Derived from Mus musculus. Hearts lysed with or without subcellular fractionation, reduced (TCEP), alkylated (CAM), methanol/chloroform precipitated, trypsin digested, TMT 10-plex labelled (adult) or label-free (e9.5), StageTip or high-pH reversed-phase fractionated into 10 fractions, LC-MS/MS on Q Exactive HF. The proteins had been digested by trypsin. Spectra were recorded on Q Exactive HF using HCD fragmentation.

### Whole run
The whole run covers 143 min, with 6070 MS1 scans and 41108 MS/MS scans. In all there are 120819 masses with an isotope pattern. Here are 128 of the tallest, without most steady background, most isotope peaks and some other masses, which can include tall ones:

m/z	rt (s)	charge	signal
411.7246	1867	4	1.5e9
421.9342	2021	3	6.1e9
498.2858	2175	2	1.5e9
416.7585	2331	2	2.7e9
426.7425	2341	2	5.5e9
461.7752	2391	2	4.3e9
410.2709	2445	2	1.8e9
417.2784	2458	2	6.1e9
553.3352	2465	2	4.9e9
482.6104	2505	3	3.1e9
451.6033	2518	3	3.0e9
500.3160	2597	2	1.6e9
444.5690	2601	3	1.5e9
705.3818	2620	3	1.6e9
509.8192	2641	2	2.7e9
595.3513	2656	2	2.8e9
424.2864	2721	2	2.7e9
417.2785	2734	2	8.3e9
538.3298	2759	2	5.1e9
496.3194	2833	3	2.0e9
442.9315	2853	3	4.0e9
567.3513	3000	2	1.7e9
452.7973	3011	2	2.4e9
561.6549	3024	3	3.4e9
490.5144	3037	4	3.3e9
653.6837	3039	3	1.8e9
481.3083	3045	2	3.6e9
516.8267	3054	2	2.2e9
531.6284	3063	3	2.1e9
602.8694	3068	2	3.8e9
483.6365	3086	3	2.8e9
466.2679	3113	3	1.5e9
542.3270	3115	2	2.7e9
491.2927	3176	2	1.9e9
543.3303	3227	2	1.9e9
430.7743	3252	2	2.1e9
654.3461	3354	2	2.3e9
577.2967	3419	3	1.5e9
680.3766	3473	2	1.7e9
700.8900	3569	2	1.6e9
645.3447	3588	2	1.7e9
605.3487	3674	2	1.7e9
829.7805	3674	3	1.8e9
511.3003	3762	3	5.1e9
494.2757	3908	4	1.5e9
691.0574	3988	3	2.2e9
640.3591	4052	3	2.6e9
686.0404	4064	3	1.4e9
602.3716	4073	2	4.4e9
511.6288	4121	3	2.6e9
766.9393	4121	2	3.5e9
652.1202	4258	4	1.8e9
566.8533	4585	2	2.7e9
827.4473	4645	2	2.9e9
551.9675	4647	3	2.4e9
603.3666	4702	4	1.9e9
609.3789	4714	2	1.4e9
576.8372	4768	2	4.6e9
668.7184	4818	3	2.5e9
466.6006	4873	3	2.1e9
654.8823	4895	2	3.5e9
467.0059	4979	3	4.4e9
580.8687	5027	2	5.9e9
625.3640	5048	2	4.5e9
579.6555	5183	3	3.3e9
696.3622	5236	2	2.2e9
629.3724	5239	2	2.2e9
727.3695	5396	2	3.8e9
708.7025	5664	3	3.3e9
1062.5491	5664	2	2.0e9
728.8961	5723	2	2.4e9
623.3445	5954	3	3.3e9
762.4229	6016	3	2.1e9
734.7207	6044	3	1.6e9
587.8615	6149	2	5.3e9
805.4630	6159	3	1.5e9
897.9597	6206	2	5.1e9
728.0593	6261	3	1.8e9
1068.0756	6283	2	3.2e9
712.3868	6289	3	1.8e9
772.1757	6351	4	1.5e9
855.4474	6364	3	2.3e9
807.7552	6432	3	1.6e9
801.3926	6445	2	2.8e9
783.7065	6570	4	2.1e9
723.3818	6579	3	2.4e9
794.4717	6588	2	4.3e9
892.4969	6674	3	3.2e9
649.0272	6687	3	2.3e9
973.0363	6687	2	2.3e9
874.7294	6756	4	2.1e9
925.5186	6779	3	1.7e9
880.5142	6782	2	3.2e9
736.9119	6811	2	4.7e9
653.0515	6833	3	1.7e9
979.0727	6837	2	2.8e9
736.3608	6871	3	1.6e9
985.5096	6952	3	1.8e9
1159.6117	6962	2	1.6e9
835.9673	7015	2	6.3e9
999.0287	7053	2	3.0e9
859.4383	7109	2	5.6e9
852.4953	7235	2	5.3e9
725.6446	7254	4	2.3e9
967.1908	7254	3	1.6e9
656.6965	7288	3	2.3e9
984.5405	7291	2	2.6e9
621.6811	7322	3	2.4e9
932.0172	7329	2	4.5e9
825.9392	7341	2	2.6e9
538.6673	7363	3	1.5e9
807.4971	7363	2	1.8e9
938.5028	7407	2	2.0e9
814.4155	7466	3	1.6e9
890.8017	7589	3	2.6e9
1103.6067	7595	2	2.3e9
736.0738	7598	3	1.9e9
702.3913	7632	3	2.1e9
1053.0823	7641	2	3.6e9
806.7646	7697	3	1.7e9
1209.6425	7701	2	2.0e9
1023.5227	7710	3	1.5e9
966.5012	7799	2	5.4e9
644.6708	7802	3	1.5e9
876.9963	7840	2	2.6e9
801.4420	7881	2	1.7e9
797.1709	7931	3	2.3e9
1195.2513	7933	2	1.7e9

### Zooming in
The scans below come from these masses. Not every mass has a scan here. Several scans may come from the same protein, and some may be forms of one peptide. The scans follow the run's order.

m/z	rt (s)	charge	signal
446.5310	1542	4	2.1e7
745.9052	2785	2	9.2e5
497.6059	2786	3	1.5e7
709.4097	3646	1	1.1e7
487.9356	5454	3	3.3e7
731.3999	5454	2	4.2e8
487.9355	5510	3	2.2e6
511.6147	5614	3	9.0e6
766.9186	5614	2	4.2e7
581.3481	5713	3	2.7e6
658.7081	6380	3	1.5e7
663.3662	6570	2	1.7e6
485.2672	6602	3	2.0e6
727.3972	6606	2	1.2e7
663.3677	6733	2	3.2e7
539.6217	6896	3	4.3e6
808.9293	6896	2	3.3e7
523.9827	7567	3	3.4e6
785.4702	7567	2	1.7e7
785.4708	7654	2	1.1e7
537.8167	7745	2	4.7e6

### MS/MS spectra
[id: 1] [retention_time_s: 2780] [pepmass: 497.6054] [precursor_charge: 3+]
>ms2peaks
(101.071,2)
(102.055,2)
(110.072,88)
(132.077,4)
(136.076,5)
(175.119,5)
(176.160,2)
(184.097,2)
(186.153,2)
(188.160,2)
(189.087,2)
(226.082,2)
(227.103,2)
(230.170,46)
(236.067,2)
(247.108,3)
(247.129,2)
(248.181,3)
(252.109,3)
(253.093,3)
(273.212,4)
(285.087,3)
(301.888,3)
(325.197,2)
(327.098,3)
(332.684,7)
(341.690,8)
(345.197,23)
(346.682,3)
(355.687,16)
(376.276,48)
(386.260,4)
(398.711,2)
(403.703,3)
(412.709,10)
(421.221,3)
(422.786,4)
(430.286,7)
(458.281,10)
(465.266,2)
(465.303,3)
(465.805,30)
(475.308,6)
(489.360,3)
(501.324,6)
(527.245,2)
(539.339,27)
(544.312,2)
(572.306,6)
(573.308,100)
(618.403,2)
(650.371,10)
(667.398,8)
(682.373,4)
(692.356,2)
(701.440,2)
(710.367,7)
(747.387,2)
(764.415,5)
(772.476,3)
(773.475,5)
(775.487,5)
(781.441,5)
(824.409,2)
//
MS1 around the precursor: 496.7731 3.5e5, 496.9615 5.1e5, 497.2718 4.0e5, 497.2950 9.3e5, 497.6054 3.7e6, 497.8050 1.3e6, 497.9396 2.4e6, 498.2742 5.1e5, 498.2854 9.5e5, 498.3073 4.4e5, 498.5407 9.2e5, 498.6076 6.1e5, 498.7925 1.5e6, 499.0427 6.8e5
Interpretation: [TMT6plex]-DIDHNQYK[TMT6plex] - high
From: Myosin-6 (Myh6, Q02566) (or a close relative)
Marked peaks: 101.071 is Q immonium; 110.072 is H immonium; 136.076 is Y immonium; 230.170 is tag ion; 252.109 is internal-HN; 253.093 is internal-DH; 345.197 is b1; 346.682 is b4-H2O(2+); 355.687 is b4(2+); 376.276 is y1; 403.703 is b5-H2O(2+); 412.709 is b5(2+); 430.286 is a2; 458.281 is b2; 539.339 is y2; 573.308 is b3; 650.371 is y3-NH3; 667.398 is y3; 682.373 is a4; 692.356 is b4-H2O; 710.367 is b4; 764.415 is y4-NH3; 781.441 is y4; 824.409 is b5

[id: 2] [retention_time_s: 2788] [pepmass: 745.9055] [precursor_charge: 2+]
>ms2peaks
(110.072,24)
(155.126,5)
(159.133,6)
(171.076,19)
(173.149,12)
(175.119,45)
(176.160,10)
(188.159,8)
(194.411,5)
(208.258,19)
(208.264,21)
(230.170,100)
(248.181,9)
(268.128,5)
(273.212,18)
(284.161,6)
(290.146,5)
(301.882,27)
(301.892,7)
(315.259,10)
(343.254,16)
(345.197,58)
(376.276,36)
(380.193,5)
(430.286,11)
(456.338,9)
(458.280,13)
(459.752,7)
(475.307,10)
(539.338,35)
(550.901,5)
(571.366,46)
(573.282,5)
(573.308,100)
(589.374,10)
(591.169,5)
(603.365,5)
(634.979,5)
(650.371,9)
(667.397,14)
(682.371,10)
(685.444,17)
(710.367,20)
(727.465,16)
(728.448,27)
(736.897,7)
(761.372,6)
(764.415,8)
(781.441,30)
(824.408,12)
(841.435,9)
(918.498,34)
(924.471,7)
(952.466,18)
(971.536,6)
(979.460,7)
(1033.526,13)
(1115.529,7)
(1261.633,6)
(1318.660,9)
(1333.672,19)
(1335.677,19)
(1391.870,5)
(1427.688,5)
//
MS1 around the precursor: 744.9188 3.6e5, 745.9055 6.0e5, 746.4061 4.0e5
The same neutral mass as scan 1, at another charge and at about the same time. Recurring here: scan 1's b2, b3, b4, b5, y1, y2, y3 and y4.
Interpretation: [TMT6plex]-DIDHNQYK[TMT6plex] - high
From: Myosin-6 (Myh6, Q02566) (or a close relative)
Marked peaks: 110.072 is H immonium; 230.170 is tag ion; 345.197 is b1; 376.276 is y1; 430.286 is a2; 458.280 is b2; 459.752 is y5(2+); 539.338 is y2; 573.308 is b3; 650.371 is y3-NH3; 667.397 is y3; 682.371 is a4; 710.367 is b4; 736.897 is precursor-H2O(2+); 764.415 is y4-NH3; 781.441 is y4; 824.408 is b5; 918.498 is y5; 924.471 is a6; 952.466 is b6; 1033.526 is y6; 1115.529 is b7

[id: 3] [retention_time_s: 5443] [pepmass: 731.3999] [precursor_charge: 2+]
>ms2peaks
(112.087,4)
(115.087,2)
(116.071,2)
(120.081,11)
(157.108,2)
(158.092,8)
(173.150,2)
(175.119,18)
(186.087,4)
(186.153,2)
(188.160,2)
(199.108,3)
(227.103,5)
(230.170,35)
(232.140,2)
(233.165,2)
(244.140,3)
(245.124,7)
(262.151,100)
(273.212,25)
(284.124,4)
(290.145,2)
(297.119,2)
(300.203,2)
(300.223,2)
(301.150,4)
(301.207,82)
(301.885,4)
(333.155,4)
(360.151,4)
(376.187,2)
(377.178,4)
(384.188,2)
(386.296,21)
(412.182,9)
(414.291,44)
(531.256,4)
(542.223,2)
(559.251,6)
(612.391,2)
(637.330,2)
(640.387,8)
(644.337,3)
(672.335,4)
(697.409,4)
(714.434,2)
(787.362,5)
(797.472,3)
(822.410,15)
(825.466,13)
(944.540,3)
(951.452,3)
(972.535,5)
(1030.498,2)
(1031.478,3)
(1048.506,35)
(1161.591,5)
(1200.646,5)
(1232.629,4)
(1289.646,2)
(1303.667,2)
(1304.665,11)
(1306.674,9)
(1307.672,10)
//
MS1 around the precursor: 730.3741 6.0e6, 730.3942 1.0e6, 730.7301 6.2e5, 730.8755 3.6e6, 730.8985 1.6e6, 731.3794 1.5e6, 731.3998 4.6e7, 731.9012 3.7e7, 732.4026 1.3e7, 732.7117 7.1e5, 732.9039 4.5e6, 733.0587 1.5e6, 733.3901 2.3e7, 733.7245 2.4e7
Interpretation: [TMT6plex]-AIPEGQFIDSR - high
From: Myosin-6 (Myh6, Q02566) (or a close relative)
Marked peaks: 112.087 is R-NH3 immonium; 120.081 is F immonium; 157.108 is y1-H2O; 158.092 is y1-NH3; 175.119 is y1; 186.087 is internal-GQ; 199.108 is internal-PE-CO; 227.103 is internal-PE; 230.170 is tag ion; 244.140 is y2-H2O; 245.124 is y2-NH3; 262.151 is y2; 273.212 is a1; 284.124 is internal-PEG; 301.207 is b1; 333.155 is internal-GQF; 360.151 is y3-NH3; 376.187 is internal-FID; 377.178 is y3; 386.296 is a2; 412.182 is internal-PEGQ; 414.291 is b2; 559.251 is internal-PEGQF; 612.391 is a4; 637.330 is y5; 640.387 is b4; 672.335 is internal-PEGQFI; 697.409 is b5; 797.472 is a6; 822.410 is y7; 825.466 is b6; 944.540 is a7; 951.452 is y8; 972.535 is b7; 1030.498 is y9-H2O; 1031.478 is y9-NH3; 1048.506 is y9; 1161.591 is y10; 1200.646 is b9

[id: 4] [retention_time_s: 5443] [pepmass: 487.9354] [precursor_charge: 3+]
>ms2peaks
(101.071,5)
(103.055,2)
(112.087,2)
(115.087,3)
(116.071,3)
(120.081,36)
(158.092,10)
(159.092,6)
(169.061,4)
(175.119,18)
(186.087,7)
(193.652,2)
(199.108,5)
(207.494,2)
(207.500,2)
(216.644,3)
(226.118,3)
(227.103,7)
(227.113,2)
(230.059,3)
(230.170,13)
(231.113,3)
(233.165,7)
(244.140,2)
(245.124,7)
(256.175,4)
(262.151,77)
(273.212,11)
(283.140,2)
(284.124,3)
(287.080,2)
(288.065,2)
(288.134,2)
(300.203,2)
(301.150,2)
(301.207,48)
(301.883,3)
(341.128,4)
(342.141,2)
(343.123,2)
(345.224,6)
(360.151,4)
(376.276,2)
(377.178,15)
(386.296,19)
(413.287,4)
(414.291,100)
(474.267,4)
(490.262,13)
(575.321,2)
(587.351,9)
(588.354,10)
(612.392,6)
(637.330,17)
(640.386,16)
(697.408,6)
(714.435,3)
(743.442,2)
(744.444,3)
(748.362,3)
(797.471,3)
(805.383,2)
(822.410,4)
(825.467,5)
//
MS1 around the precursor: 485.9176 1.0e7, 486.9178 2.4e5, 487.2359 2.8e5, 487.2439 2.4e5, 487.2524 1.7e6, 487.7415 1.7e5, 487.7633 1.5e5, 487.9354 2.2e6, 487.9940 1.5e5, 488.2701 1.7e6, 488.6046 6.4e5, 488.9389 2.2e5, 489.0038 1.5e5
Same neutral mass as scan 3, in a different charge state and at about the same time. Recurring here: scan 3's b4, b5, b6, y1, y2, y3, y5 and y7.
Interpretation: [TMT6plex]-AIPEGQFIDSR - high
From: Myosin-6 (Myh6, Q02566) (or a close relative)
Marked peaks: 101.071 is Q immonium; 112.087 is R-NH3 immonium; 120.081 is F immonium; 158.092 is y1-NH3; 175.119 is y1; 186.087 is internal-GQ; 199.108 is internal-PE-CO; 227.103 is internal-PE; 230.170 is tag ion; 244.140 is y2-H2O; 245.124 is y2-NH3; 262.151 is y2; 273.212 is a1; 284.124 is internal-PEG; 301.207 is b1; 360.151 is y3-NH3; 377.178 is y3; 386.296 is a2; 414.291 is b2; 490.262 is y4; 612.392 is a4; 637.330 is y5; 640.386 is b4; 697.408 is b5; 748.362 is y6-NH3; 797.471 is a6; 805.383 is y7-NH3; 822.410 is y7; 825.467 is b6

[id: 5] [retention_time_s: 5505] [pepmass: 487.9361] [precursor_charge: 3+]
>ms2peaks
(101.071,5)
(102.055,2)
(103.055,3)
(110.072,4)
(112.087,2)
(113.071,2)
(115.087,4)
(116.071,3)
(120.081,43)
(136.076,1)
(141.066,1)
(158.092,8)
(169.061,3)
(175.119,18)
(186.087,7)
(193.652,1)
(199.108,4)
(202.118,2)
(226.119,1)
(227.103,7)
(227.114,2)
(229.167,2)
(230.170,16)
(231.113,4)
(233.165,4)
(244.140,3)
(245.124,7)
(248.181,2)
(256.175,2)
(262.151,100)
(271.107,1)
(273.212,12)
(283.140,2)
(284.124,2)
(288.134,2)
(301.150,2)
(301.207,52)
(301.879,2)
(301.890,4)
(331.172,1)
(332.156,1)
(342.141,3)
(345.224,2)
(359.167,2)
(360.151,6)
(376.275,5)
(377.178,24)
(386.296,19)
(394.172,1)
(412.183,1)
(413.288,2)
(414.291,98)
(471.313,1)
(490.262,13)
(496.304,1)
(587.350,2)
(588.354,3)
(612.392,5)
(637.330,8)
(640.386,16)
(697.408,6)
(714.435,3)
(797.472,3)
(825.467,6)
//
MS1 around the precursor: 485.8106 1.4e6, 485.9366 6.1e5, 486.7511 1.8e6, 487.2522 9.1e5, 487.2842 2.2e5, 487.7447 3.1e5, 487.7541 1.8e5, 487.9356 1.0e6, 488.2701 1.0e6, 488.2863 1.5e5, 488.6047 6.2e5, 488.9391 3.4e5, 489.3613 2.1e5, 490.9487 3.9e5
The same neutral mass as scan 3, in a different charge state. Shared peaks include scan 3's b2, b4, b5, b6, y1, y2, y3 and y5.
Interpretation: [TMT6plex]-AIPEGQFIDSR - high
From: Myosin-6 (Myh6, Q02566) (or a close relative)
Marked peaks: 101.071 is Q immonium; 102.055 is E immonium; 112.087 is R-NH3 immonium; 120.081 is F immonium; 158.092 is y1-NH3; 175.119 is y1; 186.087 is internal-GQ; 199.108 is internal-PE-CO; 227.103 is internal-PE; 230.170 is tag ion; 244.140 is y2-H2O; 245.124 is y2-NH3; 262.151 is y2; 273.212 is a1; 284.124 is internal-PEG; 301.207 is b1; 359.167 is y3-H2O; 360.151 is y3-NH3; 377.178 is y3; 386.296 is a2; 412.183 is internal-PEGQ; 414.291 is b2; 490.262 is y4; 612.392 is a4; 637.330 is y5; 640.386 is b4; 697.408 is b5; 797.472 is a6; 825.467 is b6

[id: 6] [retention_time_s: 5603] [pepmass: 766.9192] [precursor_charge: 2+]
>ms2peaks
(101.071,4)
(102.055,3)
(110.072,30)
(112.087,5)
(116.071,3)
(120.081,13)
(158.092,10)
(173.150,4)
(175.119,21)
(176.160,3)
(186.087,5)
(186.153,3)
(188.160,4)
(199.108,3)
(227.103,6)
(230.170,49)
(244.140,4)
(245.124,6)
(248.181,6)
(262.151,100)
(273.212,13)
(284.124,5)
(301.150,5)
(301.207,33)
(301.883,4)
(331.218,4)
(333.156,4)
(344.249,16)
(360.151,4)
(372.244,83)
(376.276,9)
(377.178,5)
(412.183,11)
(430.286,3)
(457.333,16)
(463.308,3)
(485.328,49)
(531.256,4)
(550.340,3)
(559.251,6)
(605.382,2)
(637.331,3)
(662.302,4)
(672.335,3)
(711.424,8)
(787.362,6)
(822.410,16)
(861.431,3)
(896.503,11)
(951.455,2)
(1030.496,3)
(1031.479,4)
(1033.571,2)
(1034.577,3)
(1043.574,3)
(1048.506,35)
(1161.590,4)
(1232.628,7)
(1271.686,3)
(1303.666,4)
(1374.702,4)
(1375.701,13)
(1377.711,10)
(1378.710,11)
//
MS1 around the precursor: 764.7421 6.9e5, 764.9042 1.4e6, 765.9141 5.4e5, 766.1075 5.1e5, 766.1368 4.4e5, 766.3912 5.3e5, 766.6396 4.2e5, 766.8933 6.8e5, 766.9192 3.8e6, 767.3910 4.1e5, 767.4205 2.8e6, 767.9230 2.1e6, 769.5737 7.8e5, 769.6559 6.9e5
Relative to scan 5, this peptide measures about 71.04 Da heavier. Recurring here: that scan's b1, y1, y2, y3 and y5. Shifted by that mass: that scan's b2 to 485.328 (b3 here), b4 to 711.424 (b5 here), b6 to 896.503 (b7 here).
Interpretation: [TMT6plex]-AAIPEGQFIDSR - high
From: Myosin-6 (Myh6, Q02566) (or a close relative)
Marked peaks: 101.071 is Q immonium; 102.055 is E immonium; 112.087 is R-NH3 immonium; 120.081 is F immonium; 158.092 is y1-NH3; 175.119 is y1; 186.087 is internal-GQ; 199.108 is internal-PE-CO; 227.103 is internal-PE; 230.170 is tag ion; 244.140 is y2-H2O; 245.124 is y2-NH3; 262.151 is y2; 273.212 is a1; 284.124 is internal-PEG; 301.207 is b1; 333.156 is internal-GQF; 344.249 is a2; 360.151 is y3-NH3; 372.244 is b2; 377.178 is y3; 412.183 is internal-PEGQ; 457.333 is a3; 485.328 is b3; 559.251 is internal-PEGQF; 637.331 is y5; 672.335 is internal-PEGQFI; 711.424 is b5; 822.410 is y7; 896.503 is b7; 951.455 is y8; 1030.496 is y9-H2O; 1031.479 is y9-NH3; 1043.574 is b8; 1048.506 is y9; 1161.590 is y10; 1232.628 is y11; 1271.686 is b10

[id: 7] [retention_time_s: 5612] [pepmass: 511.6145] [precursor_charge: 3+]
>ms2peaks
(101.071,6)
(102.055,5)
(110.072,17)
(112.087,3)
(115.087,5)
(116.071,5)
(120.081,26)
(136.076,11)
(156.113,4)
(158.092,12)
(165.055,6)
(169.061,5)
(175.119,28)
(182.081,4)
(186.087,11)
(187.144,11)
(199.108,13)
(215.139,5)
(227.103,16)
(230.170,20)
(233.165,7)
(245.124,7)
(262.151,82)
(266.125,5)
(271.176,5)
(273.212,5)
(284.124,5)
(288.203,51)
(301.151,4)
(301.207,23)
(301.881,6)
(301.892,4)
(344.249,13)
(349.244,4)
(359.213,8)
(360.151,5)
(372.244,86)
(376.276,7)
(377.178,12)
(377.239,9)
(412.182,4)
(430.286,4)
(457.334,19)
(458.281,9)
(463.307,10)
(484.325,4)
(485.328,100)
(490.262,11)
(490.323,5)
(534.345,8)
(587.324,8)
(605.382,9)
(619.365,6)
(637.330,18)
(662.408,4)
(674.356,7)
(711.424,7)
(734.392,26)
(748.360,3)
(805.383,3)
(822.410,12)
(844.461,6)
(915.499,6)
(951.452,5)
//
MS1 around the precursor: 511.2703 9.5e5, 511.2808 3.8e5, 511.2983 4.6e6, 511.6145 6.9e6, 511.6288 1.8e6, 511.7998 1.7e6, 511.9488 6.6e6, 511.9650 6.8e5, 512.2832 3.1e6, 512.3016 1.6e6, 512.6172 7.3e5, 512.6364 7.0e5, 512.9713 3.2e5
Same neutral mass as scan 6, in a different charge state and at about the same time. Shared peaks include that scan's b3, b5, y1, y2, y3, y5, y7 and y8.
Interpretation: [TMT6plex]-AAIPEGQFIDSR - high
From: Myosin-6 (Myh6, Q02566) (or a close relative)
Marked peaks: 101.071 is Q immonium; 102.055 is E immonium; 112.087 is R-NH3 immonium; 120.081 is F immonium; 158.092 is y1-NH3; 175.119 is y1; 186.087 is internal-GQ; 199.108 is internal-PE-CO; 227.103 is internal-PE; 230.170 is tag ion; 245.124 is y2-NH3; 262.151 is y2; 273.212 is a1; 284.124 is internal-PEG; 301.207 is b1; 344.249 is a2; 360.151 is y3-NH3; 372.244 is b2; 377.178 is y3; 412.182 is internal-PEGQ; 457.334 is a3; 485.328 is b3; 490.262 is y4; 637.330 is y5; 711.424 is b5; 748.360 is y6-NH3; 805.383 is y7-NH3; 822.410 is y7; 951.452 is y8

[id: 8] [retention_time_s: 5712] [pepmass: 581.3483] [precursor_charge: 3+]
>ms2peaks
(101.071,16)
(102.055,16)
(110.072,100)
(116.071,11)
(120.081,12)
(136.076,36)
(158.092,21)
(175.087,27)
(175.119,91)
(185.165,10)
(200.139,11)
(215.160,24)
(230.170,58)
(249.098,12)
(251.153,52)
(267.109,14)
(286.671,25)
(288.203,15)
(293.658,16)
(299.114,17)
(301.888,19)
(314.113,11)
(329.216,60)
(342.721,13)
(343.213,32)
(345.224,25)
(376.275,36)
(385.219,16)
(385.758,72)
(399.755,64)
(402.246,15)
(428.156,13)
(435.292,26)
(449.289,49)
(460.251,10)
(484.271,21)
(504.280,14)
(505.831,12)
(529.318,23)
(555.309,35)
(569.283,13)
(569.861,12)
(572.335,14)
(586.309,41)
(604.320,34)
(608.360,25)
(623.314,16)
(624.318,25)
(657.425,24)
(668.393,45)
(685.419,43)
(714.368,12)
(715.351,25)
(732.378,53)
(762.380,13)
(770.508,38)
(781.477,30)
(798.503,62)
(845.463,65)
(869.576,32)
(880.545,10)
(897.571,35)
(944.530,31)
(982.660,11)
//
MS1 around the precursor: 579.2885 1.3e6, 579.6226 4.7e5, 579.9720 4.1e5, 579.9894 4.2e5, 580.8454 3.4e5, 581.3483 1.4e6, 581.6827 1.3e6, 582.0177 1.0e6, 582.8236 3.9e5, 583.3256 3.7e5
Interpretation: [TMT6plex]-RDALLVIQW[Oxidation]NIR - fairly high
From: Myosin-6 (Myh6, Q02566)
Marked peaks: 101.071 is Q immonium; 158.092 is y1-NH3; 175.119 is y1; 230.170 is tag ion; 251.153 is b2(2+); 286.671 is b3(2+); 288.203 is y2; 343.213 is b4(2+); 385.219 is y3-NH3; 399.755 is b5(2+); 402.246 is y3; 449.289 is b6(2+); 484.271 is b2-NH3; 505.831 is b7(2+); 555.309 is b3-NH3; 569.861 is b8(2+); 572.335 is b3; 586.309 is y4-H2O; 604.320 is y4; 657.425 is a4; 668.393 is b4-NH3; 685.419 is b4; 715.351 is y5-NH3; 732.378 is y5; 770.508 is a5; 781.477 is b5-NH3; 798.503 is b5; 845.463 is y6; 869.576 is a6; 880.545 is b6-NH3; 897.571 is b6; 944.530 is y7

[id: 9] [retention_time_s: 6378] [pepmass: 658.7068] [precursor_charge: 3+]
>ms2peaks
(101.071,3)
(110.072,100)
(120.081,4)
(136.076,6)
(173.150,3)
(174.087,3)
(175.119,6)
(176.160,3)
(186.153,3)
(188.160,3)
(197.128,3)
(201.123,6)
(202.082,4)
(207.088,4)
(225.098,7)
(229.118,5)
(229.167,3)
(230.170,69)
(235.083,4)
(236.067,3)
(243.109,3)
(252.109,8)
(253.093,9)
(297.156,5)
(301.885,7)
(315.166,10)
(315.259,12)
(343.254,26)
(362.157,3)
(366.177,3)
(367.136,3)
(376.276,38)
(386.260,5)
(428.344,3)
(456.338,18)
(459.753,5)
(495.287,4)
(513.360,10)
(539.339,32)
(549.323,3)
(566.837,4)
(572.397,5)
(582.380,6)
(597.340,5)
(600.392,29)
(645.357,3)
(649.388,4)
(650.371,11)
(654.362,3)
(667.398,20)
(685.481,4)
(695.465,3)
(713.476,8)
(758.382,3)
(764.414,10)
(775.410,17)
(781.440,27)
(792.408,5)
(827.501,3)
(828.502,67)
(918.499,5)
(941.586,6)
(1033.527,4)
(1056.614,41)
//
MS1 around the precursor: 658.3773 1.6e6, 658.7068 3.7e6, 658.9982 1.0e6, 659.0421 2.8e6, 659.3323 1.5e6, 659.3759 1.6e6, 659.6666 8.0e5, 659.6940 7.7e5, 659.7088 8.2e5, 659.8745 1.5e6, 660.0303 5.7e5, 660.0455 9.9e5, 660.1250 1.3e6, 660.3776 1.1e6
Relative to scan 2, the neutral mass is about 483.30 Da heavier. Recurring here: scan 2's y1, y2, y3, y4, y5, y5(2+) and y6. Shifted by that mass: that scan's b1 to 828.502 (b6 here), b2 to 941.586 (b7 here), b3 to 1056.614 (b8 here).
Interpretation: [TMT6plex]-LLGSLDIDHNQYK[TMT6plex] - high
From: Myosin-6 (Myh6, Q02566) (or a close relative)
Marked peaks: 101.071 is Q immonium; 110.072 is H immonium; 136.076 is Y immonium; 201.123 is internal-SL; 225.098 is internal-DH-CO; 229.118 is internal-LD; 230.170 is tag ion; 243.109 is internal-NQ; 252.109 is internal-HN; 253.093 is internal-DH; 315.259 is a1; 343.254 is b1; 366.177 is internal-IDH; 367.136 is internal-DHN; 376.276 is y1; 428.344 is a2; 456.338 is b2; 459.753 is y5(2+); 513.360 is b3; 539.339 is y2; 572.397 is a4; 582.380 is b4-H2O; 597.340 is b9(2+); 600.392 is b4; 645.357 is b10-H2O(2+); 649.388 is y3-H2O; 650.371 is y3-NH3; 654.362 is b10(2+); 667.398 is y3; 685.481 is a5; 695.465 is b5-H2O; 713.476 is b5; 764.414 is y4-NH3; 781.440 is y4; 828.502 is b6; 918.499 is y5; 941.586 is b7; 1033.527 is y6; 1056.614 is b8

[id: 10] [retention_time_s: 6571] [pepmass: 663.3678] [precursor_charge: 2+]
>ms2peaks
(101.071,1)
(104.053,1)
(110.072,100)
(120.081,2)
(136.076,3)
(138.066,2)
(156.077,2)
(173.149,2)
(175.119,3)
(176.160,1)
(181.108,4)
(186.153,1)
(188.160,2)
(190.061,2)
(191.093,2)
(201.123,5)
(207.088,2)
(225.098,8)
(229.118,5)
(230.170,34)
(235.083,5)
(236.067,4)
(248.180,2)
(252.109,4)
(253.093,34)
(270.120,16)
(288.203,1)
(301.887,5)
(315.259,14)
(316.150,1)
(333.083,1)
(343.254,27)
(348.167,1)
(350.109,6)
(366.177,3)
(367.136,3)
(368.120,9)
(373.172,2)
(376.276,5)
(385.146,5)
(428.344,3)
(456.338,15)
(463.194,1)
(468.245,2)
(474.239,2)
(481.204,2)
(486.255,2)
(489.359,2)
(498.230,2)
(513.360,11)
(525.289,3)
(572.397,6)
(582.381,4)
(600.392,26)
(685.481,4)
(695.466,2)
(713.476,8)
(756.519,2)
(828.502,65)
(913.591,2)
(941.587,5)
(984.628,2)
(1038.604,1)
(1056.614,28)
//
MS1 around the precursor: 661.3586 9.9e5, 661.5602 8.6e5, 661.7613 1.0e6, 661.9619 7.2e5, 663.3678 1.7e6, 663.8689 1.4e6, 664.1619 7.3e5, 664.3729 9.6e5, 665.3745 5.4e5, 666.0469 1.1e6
Against scan 9, this peptide measures about 648.38 Da lighter. The peaks in common include scan 9's b1, b2, b3, b4, b5, b6, b7 and b8. Moved by the same mass: scan 9's y5 to 270.120 (y2 here), y6 to 385.146 (y3 here).
Interpretation: [TMT6plex]-LLGSLDIDHN - high
From: Myosin-6 (Myh6, Q02566) (or a close relative)
Marked peaks: 110.072 is H immonium; 201.123 is internal-SL; 229.118 is internal-LD; 230.170 is tag ion; 252.109 is y2-H2O; 253.093 is y2-NH3; 270.120 is y2; 315.259 is a1; 316.150 is internal-SLD; 343.254 is b1; 366.177 is internal-IDH; 367.136 is y3-H2O; 368.120 is y3-NH3; 373.172 is internal-GSLD; 385.146 is y3; 428.344 is a2; 456.338 is b2; 481.204 is y4-NH3; 498.230 is y4; 513.360 is b3; 572.397 is a4; 582.381 is b4-H2O; 600.392 is b4; 685.481 is a5; 695.466 is b5-H2O; 713.476 is b5; 828.502 is b6; 913.591 is a7; 941.587 is b7; 1038.604 is b8-H2O; 1056.614 is b8

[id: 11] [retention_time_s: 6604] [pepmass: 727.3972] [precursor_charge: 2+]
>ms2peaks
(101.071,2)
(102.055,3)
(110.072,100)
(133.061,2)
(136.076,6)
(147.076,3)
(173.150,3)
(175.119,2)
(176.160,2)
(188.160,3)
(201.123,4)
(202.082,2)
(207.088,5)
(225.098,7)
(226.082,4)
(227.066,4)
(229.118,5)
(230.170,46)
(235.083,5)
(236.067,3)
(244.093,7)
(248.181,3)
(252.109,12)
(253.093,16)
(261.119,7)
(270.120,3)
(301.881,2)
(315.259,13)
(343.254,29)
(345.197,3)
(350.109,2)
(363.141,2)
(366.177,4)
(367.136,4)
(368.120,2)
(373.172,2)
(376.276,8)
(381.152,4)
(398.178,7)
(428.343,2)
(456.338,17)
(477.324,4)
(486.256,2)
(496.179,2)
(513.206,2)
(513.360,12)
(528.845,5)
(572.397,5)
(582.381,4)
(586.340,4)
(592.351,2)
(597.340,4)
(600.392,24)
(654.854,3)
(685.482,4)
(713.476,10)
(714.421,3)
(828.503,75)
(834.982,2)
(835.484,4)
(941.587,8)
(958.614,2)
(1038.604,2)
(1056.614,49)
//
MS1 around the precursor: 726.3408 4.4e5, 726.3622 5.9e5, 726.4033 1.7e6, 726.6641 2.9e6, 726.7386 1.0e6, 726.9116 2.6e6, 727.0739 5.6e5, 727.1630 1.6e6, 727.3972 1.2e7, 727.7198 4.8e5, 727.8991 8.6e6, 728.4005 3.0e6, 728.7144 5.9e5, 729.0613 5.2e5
Compared with scan 10, the neutral mass is about 128.06 Da heavier. Shared peaks include scan 10's b1, b2, b3, b4, b5, b6, b7 and b8. Moved by the same mass: scan 10's y2 to 398.178 (y3 here), y3 to 513.206 (y4 here).
Interpretation: [TMT6plex]-LLGSLDIDHNQ - high
From: Myosin-6 (Myh6, Q02566) (or a close relative)
Marked peaks: 101.071 is Q immonium; 110.072 is H immonium; 147.076 is y1; 201.123 is internal-SL; 225.098 is internal-DH-CO; 229.118 is internal-LD; 230.170 is tag ion; 244.093 is y2-NH3; 252.109 is internal-HN; 253.093 is internal-DH; 261.119 is y2; 315.259 is a1; 343.254 is b1; 366.177 is internal-IDH; 367.136 is internal-DHN; 373.172 is internal-GSLD; 381.152 is y3-NH3; 398.178 is y3; 428.343 is a2; 456.338 is b2; 496.179 is y4-NH3; 513.206 is y4; 513.360 is b3; 572.397 is a4; 582.381 is b4-H2O; 597.340 is b9(2+); 600.392 is b4; 685.482 is a5; 713.476 is b5; 828.503 is b6; 941.587 is b7; 1038.604 is b8-H2O; 1056.614 is b8

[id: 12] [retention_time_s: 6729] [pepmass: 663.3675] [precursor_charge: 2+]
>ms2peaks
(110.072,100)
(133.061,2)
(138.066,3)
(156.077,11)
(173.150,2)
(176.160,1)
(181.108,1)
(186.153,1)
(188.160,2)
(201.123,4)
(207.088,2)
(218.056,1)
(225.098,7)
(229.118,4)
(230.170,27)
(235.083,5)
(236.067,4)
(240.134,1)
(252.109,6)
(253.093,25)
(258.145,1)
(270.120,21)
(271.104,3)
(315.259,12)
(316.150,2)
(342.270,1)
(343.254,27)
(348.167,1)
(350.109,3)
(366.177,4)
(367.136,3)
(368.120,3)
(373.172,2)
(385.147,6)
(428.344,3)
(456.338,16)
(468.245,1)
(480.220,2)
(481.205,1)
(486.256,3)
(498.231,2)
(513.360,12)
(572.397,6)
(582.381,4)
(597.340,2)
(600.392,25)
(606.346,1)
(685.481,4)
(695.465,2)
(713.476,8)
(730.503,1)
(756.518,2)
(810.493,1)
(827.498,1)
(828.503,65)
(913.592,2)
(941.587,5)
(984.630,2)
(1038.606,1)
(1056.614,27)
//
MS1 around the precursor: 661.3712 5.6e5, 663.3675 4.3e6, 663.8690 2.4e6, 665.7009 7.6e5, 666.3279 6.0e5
Same precursor as scan 10, but 3 min later. Shared peaks include that scan's b4, b5, b6, b7, b8, y2, y3 and y4.
Interpretation: [TMT6plex]-LLGSLDIDHN - high
From: Myosin-6 (Myh6, Q02566) (or a close relative)
Marked peaks: 110.072 is H immonium; 133.061 is y1; 201.123 is internal-SL; 229.118 is internal-LD; 230.170 is tag ion; 240.134 is internal-LGS-H2O; 252.109 is y2-H2O; 253.093 is y2-NH3; 258.145 is internal-LGS; 270.120 is y2; 315.259 is a1; 316.150 is internal-SLD; 343.254 is b1; 366.177 is internal-IDH; 367.136 is y3-H2O; 368.120 is y3-NH3; 373.172 is internal-GSLD; 385.147 is y3; 428.344 is a2; 456.338 is b2; 480.220 is y4-H2O; 481.205 is y4-NH3; 498.231 is y4; 513.360 is b3; 572.397 is a4; 582.381 is b4-H2O; 597.340 is b9(2+); 600.392 is b4; 685.481 is a5; 695.465 is b5-H2O; 713.476 is b5; 810.493 is b6-H2O; 828.503 is b6; 913.592 is a7; 941.587 is b7; 1038.606 is b8-H2O; 1056.614 is b8

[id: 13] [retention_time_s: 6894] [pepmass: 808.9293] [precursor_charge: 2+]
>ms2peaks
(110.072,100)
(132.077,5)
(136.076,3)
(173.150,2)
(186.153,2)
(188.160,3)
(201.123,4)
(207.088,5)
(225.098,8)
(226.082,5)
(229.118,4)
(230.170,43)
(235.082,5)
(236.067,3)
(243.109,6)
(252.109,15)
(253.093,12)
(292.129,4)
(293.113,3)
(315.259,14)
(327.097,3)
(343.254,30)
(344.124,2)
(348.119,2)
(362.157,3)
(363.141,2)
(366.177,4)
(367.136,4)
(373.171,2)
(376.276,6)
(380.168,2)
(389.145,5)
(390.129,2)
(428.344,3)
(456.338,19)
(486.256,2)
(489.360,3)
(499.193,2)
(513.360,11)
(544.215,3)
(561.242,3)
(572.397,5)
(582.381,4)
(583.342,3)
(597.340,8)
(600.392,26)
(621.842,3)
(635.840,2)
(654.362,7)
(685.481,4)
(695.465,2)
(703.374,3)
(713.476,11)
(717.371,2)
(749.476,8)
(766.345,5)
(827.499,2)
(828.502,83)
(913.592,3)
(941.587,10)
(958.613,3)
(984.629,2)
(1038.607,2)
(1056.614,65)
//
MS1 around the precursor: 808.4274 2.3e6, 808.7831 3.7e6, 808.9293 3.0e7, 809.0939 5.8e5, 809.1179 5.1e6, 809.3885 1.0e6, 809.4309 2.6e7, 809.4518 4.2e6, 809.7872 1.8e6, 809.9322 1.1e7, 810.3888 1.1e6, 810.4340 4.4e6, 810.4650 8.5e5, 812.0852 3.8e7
Against scan 11, the neutral mass is about 163.06 Da heavier. The peaks in common include that scan's b2, b3, b4, b5, b6, b7, b8 and b9(2+). Shifted by that mass: that scan's y3 to 561.242 (y4 here).
Interpretation: [TMT6plex]-LLGSLDIDHNQY - high
From: Myosin-6 (Myh6, Q02566) (or a close relative)
Marked peaks: 110.072 is H immonium; 136.076 is Y immonium; 201.123 is internal-SL; 225.098 is internal-DH-CO; 229.118 is internal-LD; 230.170 is tag ion; 243.109 is internal-NQ; 252.109 is internal-HN; 253.093 is internal-DH; 292.129 is y2-H2O; 293.113 is y2-NH3; 315.259 is a1; 343.254 is b1; 366.177 is internal-IDH; 367.136 is internal-DHN; 373.171 is internal-GSLD; 380.168 is internal-HNQ; 428.344 is a2; 456.338 is b2; 513.360 is b3; 544.215 is y4-NH3; 561.242 is y4; 572.397 is a4; 582.381 is b4-H2O; 597.340 is b9(2+); 600.392 is b4; 654.362 is b10(2+); 685.481 is a5; 695.465 is b5-H2O; 713.476 is b5; 828.502 is b6; 913.592 is a7; 941.587 is b7; 1038.607 is b8-H2O; 1056.614 is b8

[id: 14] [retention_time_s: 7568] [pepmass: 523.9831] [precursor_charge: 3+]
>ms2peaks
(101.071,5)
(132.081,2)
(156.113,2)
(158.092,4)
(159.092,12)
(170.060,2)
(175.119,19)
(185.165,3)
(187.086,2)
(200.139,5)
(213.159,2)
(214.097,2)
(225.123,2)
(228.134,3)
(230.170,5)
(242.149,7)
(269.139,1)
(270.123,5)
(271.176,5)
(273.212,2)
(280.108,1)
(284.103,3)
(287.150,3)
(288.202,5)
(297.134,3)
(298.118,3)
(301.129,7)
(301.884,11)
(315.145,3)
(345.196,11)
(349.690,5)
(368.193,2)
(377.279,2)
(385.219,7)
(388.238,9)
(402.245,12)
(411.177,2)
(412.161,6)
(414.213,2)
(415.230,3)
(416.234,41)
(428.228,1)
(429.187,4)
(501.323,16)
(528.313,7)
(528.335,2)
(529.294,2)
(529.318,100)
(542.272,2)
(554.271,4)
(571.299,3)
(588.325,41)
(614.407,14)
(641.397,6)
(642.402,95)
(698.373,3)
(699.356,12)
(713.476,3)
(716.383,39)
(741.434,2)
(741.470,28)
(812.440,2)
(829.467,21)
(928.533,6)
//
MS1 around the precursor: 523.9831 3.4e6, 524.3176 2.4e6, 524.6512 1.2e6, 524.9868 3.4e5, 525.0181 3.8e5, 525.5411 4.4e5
Compared with scan 8, the neutral mass is about 172.10 Da lighter. Shared peaks include that scan's y1, y2 and y3.
Interpretation: [TMT6plex]-DALLVIQWNIR - high
From: Myosin-6 (Myh6, Q02566)
Marked peaks: 101.071 is Q immonium; 158.092 is y1-NH3; 159.092 is W immonium; 175.119 is y1; 185.165 is internal-LV-CO; 200.139 is internal-NI-CO; 213.159 is internal-LV; 228.134 is internal-NI; 230.170 is tag ion; 242.149 is internal-IQ; 271.176 is y2-NH3; 287.150 is internal-QW-CO; 288.202 is y2; 301.129 is internal-WN; 315.145 is internal-QW; 345.196 is b1; 385.219 is y3-NH3; 388.238 is a2; 402.245 is y3; 414.213 is internal-WNI; 416.234 is b2; 428.228 is internal-IQW; 429.187 is internal-QWN; 501.323 is a3; 529.318 is b3; 542.272 is internal-IQWN; 571.299 is y4-NH3; 588.325 is y4; 614.407 is a4; 642.402 is b4; 699.356 is y5-NH3; 713.476 is a5; 716.383 is y5; 741.470 is b5; 812.440 is y6-NH3; 829.467 is y6; 928.533 is y7

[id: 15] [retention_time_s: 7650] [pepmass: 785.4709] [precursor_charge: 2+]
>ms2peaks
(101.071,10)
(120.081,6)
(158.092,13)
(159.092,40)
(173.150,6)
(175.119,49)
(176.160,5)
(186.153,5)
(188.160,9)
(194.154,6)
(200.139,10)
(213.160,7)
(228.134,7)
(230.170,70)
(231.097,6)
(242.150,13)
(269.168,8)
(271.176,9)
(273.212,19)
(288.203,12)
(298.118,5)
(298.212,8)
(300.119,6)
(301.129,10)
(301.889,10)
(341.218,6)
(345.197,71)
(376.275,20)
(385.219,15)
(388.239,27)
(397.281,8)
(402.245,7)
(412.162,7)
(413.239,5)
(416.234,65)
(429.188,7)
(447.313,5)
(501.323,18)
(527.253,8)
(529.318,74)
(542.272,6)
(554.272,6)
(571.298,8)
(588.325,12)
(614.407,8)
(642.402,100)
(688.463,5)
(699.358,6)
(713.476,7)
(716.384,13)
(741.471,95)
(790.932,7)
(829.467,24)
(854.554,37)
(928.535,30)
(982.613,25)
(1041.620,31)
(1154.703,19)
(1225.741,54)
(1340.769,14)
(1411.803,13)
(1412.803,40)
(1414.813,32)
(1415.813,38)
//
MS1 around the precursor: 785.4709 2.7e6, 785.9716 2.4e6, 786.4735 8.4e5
The same neutral mass as scan 14, at another charge. Shared peaks include that scan's b5, y1, y2, y3, y4, y5, y6 and y7.
Interpretation: [TMT6plex]-DALLVIQWNIR - high
From: Myosin-6 (Myh6, Q02566)
Marked peaks: 101.071 is Q immonium; 158.092 is y1-NH3; 159.092 is W immonium; 175.119 is y1; 200.139 is internal-NI-CO; 213.160 is internal-LV; 228.134 is internal-NI; 230.170 is tag ion; 242.150 is internal-IQ; 271.176 is y2-NH3; 288.203 is y2; 298.212 is internal-ALL; 301.129 is internal-WN; 341.218 is internal-VIQ; 345.197 is b1; 385.219 is y3-NH3; 388.239 is a2; 397.281 is internal-ALLV; 402.245 is y3; 416.234 is b2; 429.188 is internal-QWN; 501.323 is a3; 529.318 is b3; 542.272 is internal-IQWN; 571.298 is y4-NH3; 588.325 is y4; 614.407 is a4; 642.402 is b4; 699.358 is y5-NH3; 713.476 is a5; 716.384 is y5; 741.471 is b5; 829.467 is y6; 854.554 is b6; 928.535 is y7; 982.613 is b7; 1041.620 is y8; 1154.703 is y9; 1225.741 is y10

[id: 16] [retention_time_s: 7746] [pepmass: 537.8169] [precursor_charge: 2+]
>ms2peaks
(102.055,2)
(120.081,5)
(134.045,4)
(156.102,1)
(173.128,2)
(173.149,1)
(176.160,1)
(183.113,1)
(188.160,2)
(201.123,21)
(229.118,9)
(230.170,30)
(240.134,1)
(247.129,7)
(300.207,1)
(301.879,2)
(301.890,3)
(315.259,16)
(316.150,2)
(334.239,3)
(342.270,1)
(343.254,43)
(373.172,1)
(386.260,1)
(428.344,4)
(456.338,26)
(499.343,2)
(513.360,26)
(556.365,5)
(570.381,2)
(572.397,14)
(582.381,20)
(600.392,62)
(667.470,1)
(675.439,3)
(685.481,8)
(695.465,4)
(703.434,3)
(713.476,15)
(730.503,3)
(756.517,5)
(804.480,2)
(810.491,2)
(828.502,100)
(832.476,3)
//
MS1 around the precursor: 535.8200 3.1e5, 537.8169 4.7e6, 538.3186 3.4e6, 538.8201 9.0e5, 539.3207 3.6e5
Interpretation: [TMT6plex]-LLGSIDID - low; [TMT6plex]-LLGSLDID - low
From: Myosin-6 (Myh6, Q02566) (or a close relative)
Marked peaks, assuming the first: 134.045 is y1; 173.128 is internal-SI-CO; 183.113 is internal-SI-H2O; 201.123 is internal-SI; 229.118 is y2-H2O; 230.170 is tag ion; 247.129 is y2; 315.259 is a1; 316.150 is internal-SID; 343.254 is b1; 373.172 is internal-GSID; 428.344 is a2; 456.338 is b2; 513.360 is b3; 572.397 is a4; 582.381 is b4-H2O; 600.392 is b4; 685.481 is a5; 695.465 is b5-H2O; 713.476 is b5; 810.491 is b6-H2O; 828.502 is b6

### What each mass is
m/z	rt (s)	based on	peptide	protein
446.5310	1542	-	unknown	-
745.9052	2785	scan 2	[TMT6plex]-DIDHNQYK[TMT6plex]	Myh6 (or a close relative)
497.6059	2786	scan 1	[TMT6plex]-DIDHNQYK[TMT6plex]	Myh6 (or a close relative)
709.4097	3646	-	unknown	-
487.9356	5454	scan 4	[TMT6plex]-AIPEGQFIDSR	Myh6 (or a close relative)
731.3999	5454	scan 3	[TMT6plex]-AIPEGQFIDSR	Myh6 (or a close relative)
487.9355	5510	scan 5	[TMT6plex]-AIPEGQFIDSR	Myh6 (or a close relative)
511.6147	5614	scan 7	[TMT6plex]-AAIPEGQFIDSR	Myh6 (or a close relative)
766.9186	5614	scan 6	[TMT6plex]-AAIPEGQFIDSR	Myh6 (or a close relative)
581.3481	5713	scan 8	[TMT6plex]-RDALLVIQW[Oxidation]NIR	Myh6
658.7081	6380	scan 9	[TMT6plex]-LLGSLDIDHNQYK[TMT6plex]	Myh6 (or a close relative)
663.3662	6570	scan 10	[TMT6plex]-LLGSLDIDHN	Myh6 (or a close relative)
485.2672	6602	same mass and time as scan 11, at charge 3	[TMT6plex]-LLGSLDIDHNQ	Myh6 (or a close relative)
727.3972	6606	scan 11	[TMT6plex]-LLGSLDIDHNQ	Myh6 (or a close relative)
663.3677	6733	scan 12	[TMT6plex]-LLGSLDIDHN	Myh6 (or a close relative)
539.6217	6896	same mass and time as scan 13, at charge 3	[TMT6plex]-LLGSLDIDHNQY	Myh6 (or a close relative)
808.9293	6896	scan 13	[TMT6plex]-LLGSLDIDHNQY	Myh6 (or a close relative)
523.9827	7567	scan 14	[TMT6plex]-DALLVIQWNIR	Myh6
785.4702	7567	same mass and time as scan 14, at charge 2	[TMT6plex]-DALLVIQWNIR	Myh6
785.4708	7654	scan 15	[TMT6plex]-DALLVIQWNIR	Myh6
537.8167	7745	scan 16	[TMT6plex]-LLGSIDID (I or L uncertain)	Myh6 (or a close relative)

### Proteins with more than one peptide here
- Scans 1, 2, 3, 4, 5, 6, 7, 8, 9, 10, 11, 12, 13, 14, 15 and 16: 10 peptides of Myosin-6 (Myh6, Q02566). These scans cover residues 730-741, 747-759 and 810-821 of its 1938 residues. 8 of the peptides could also come from a close relative.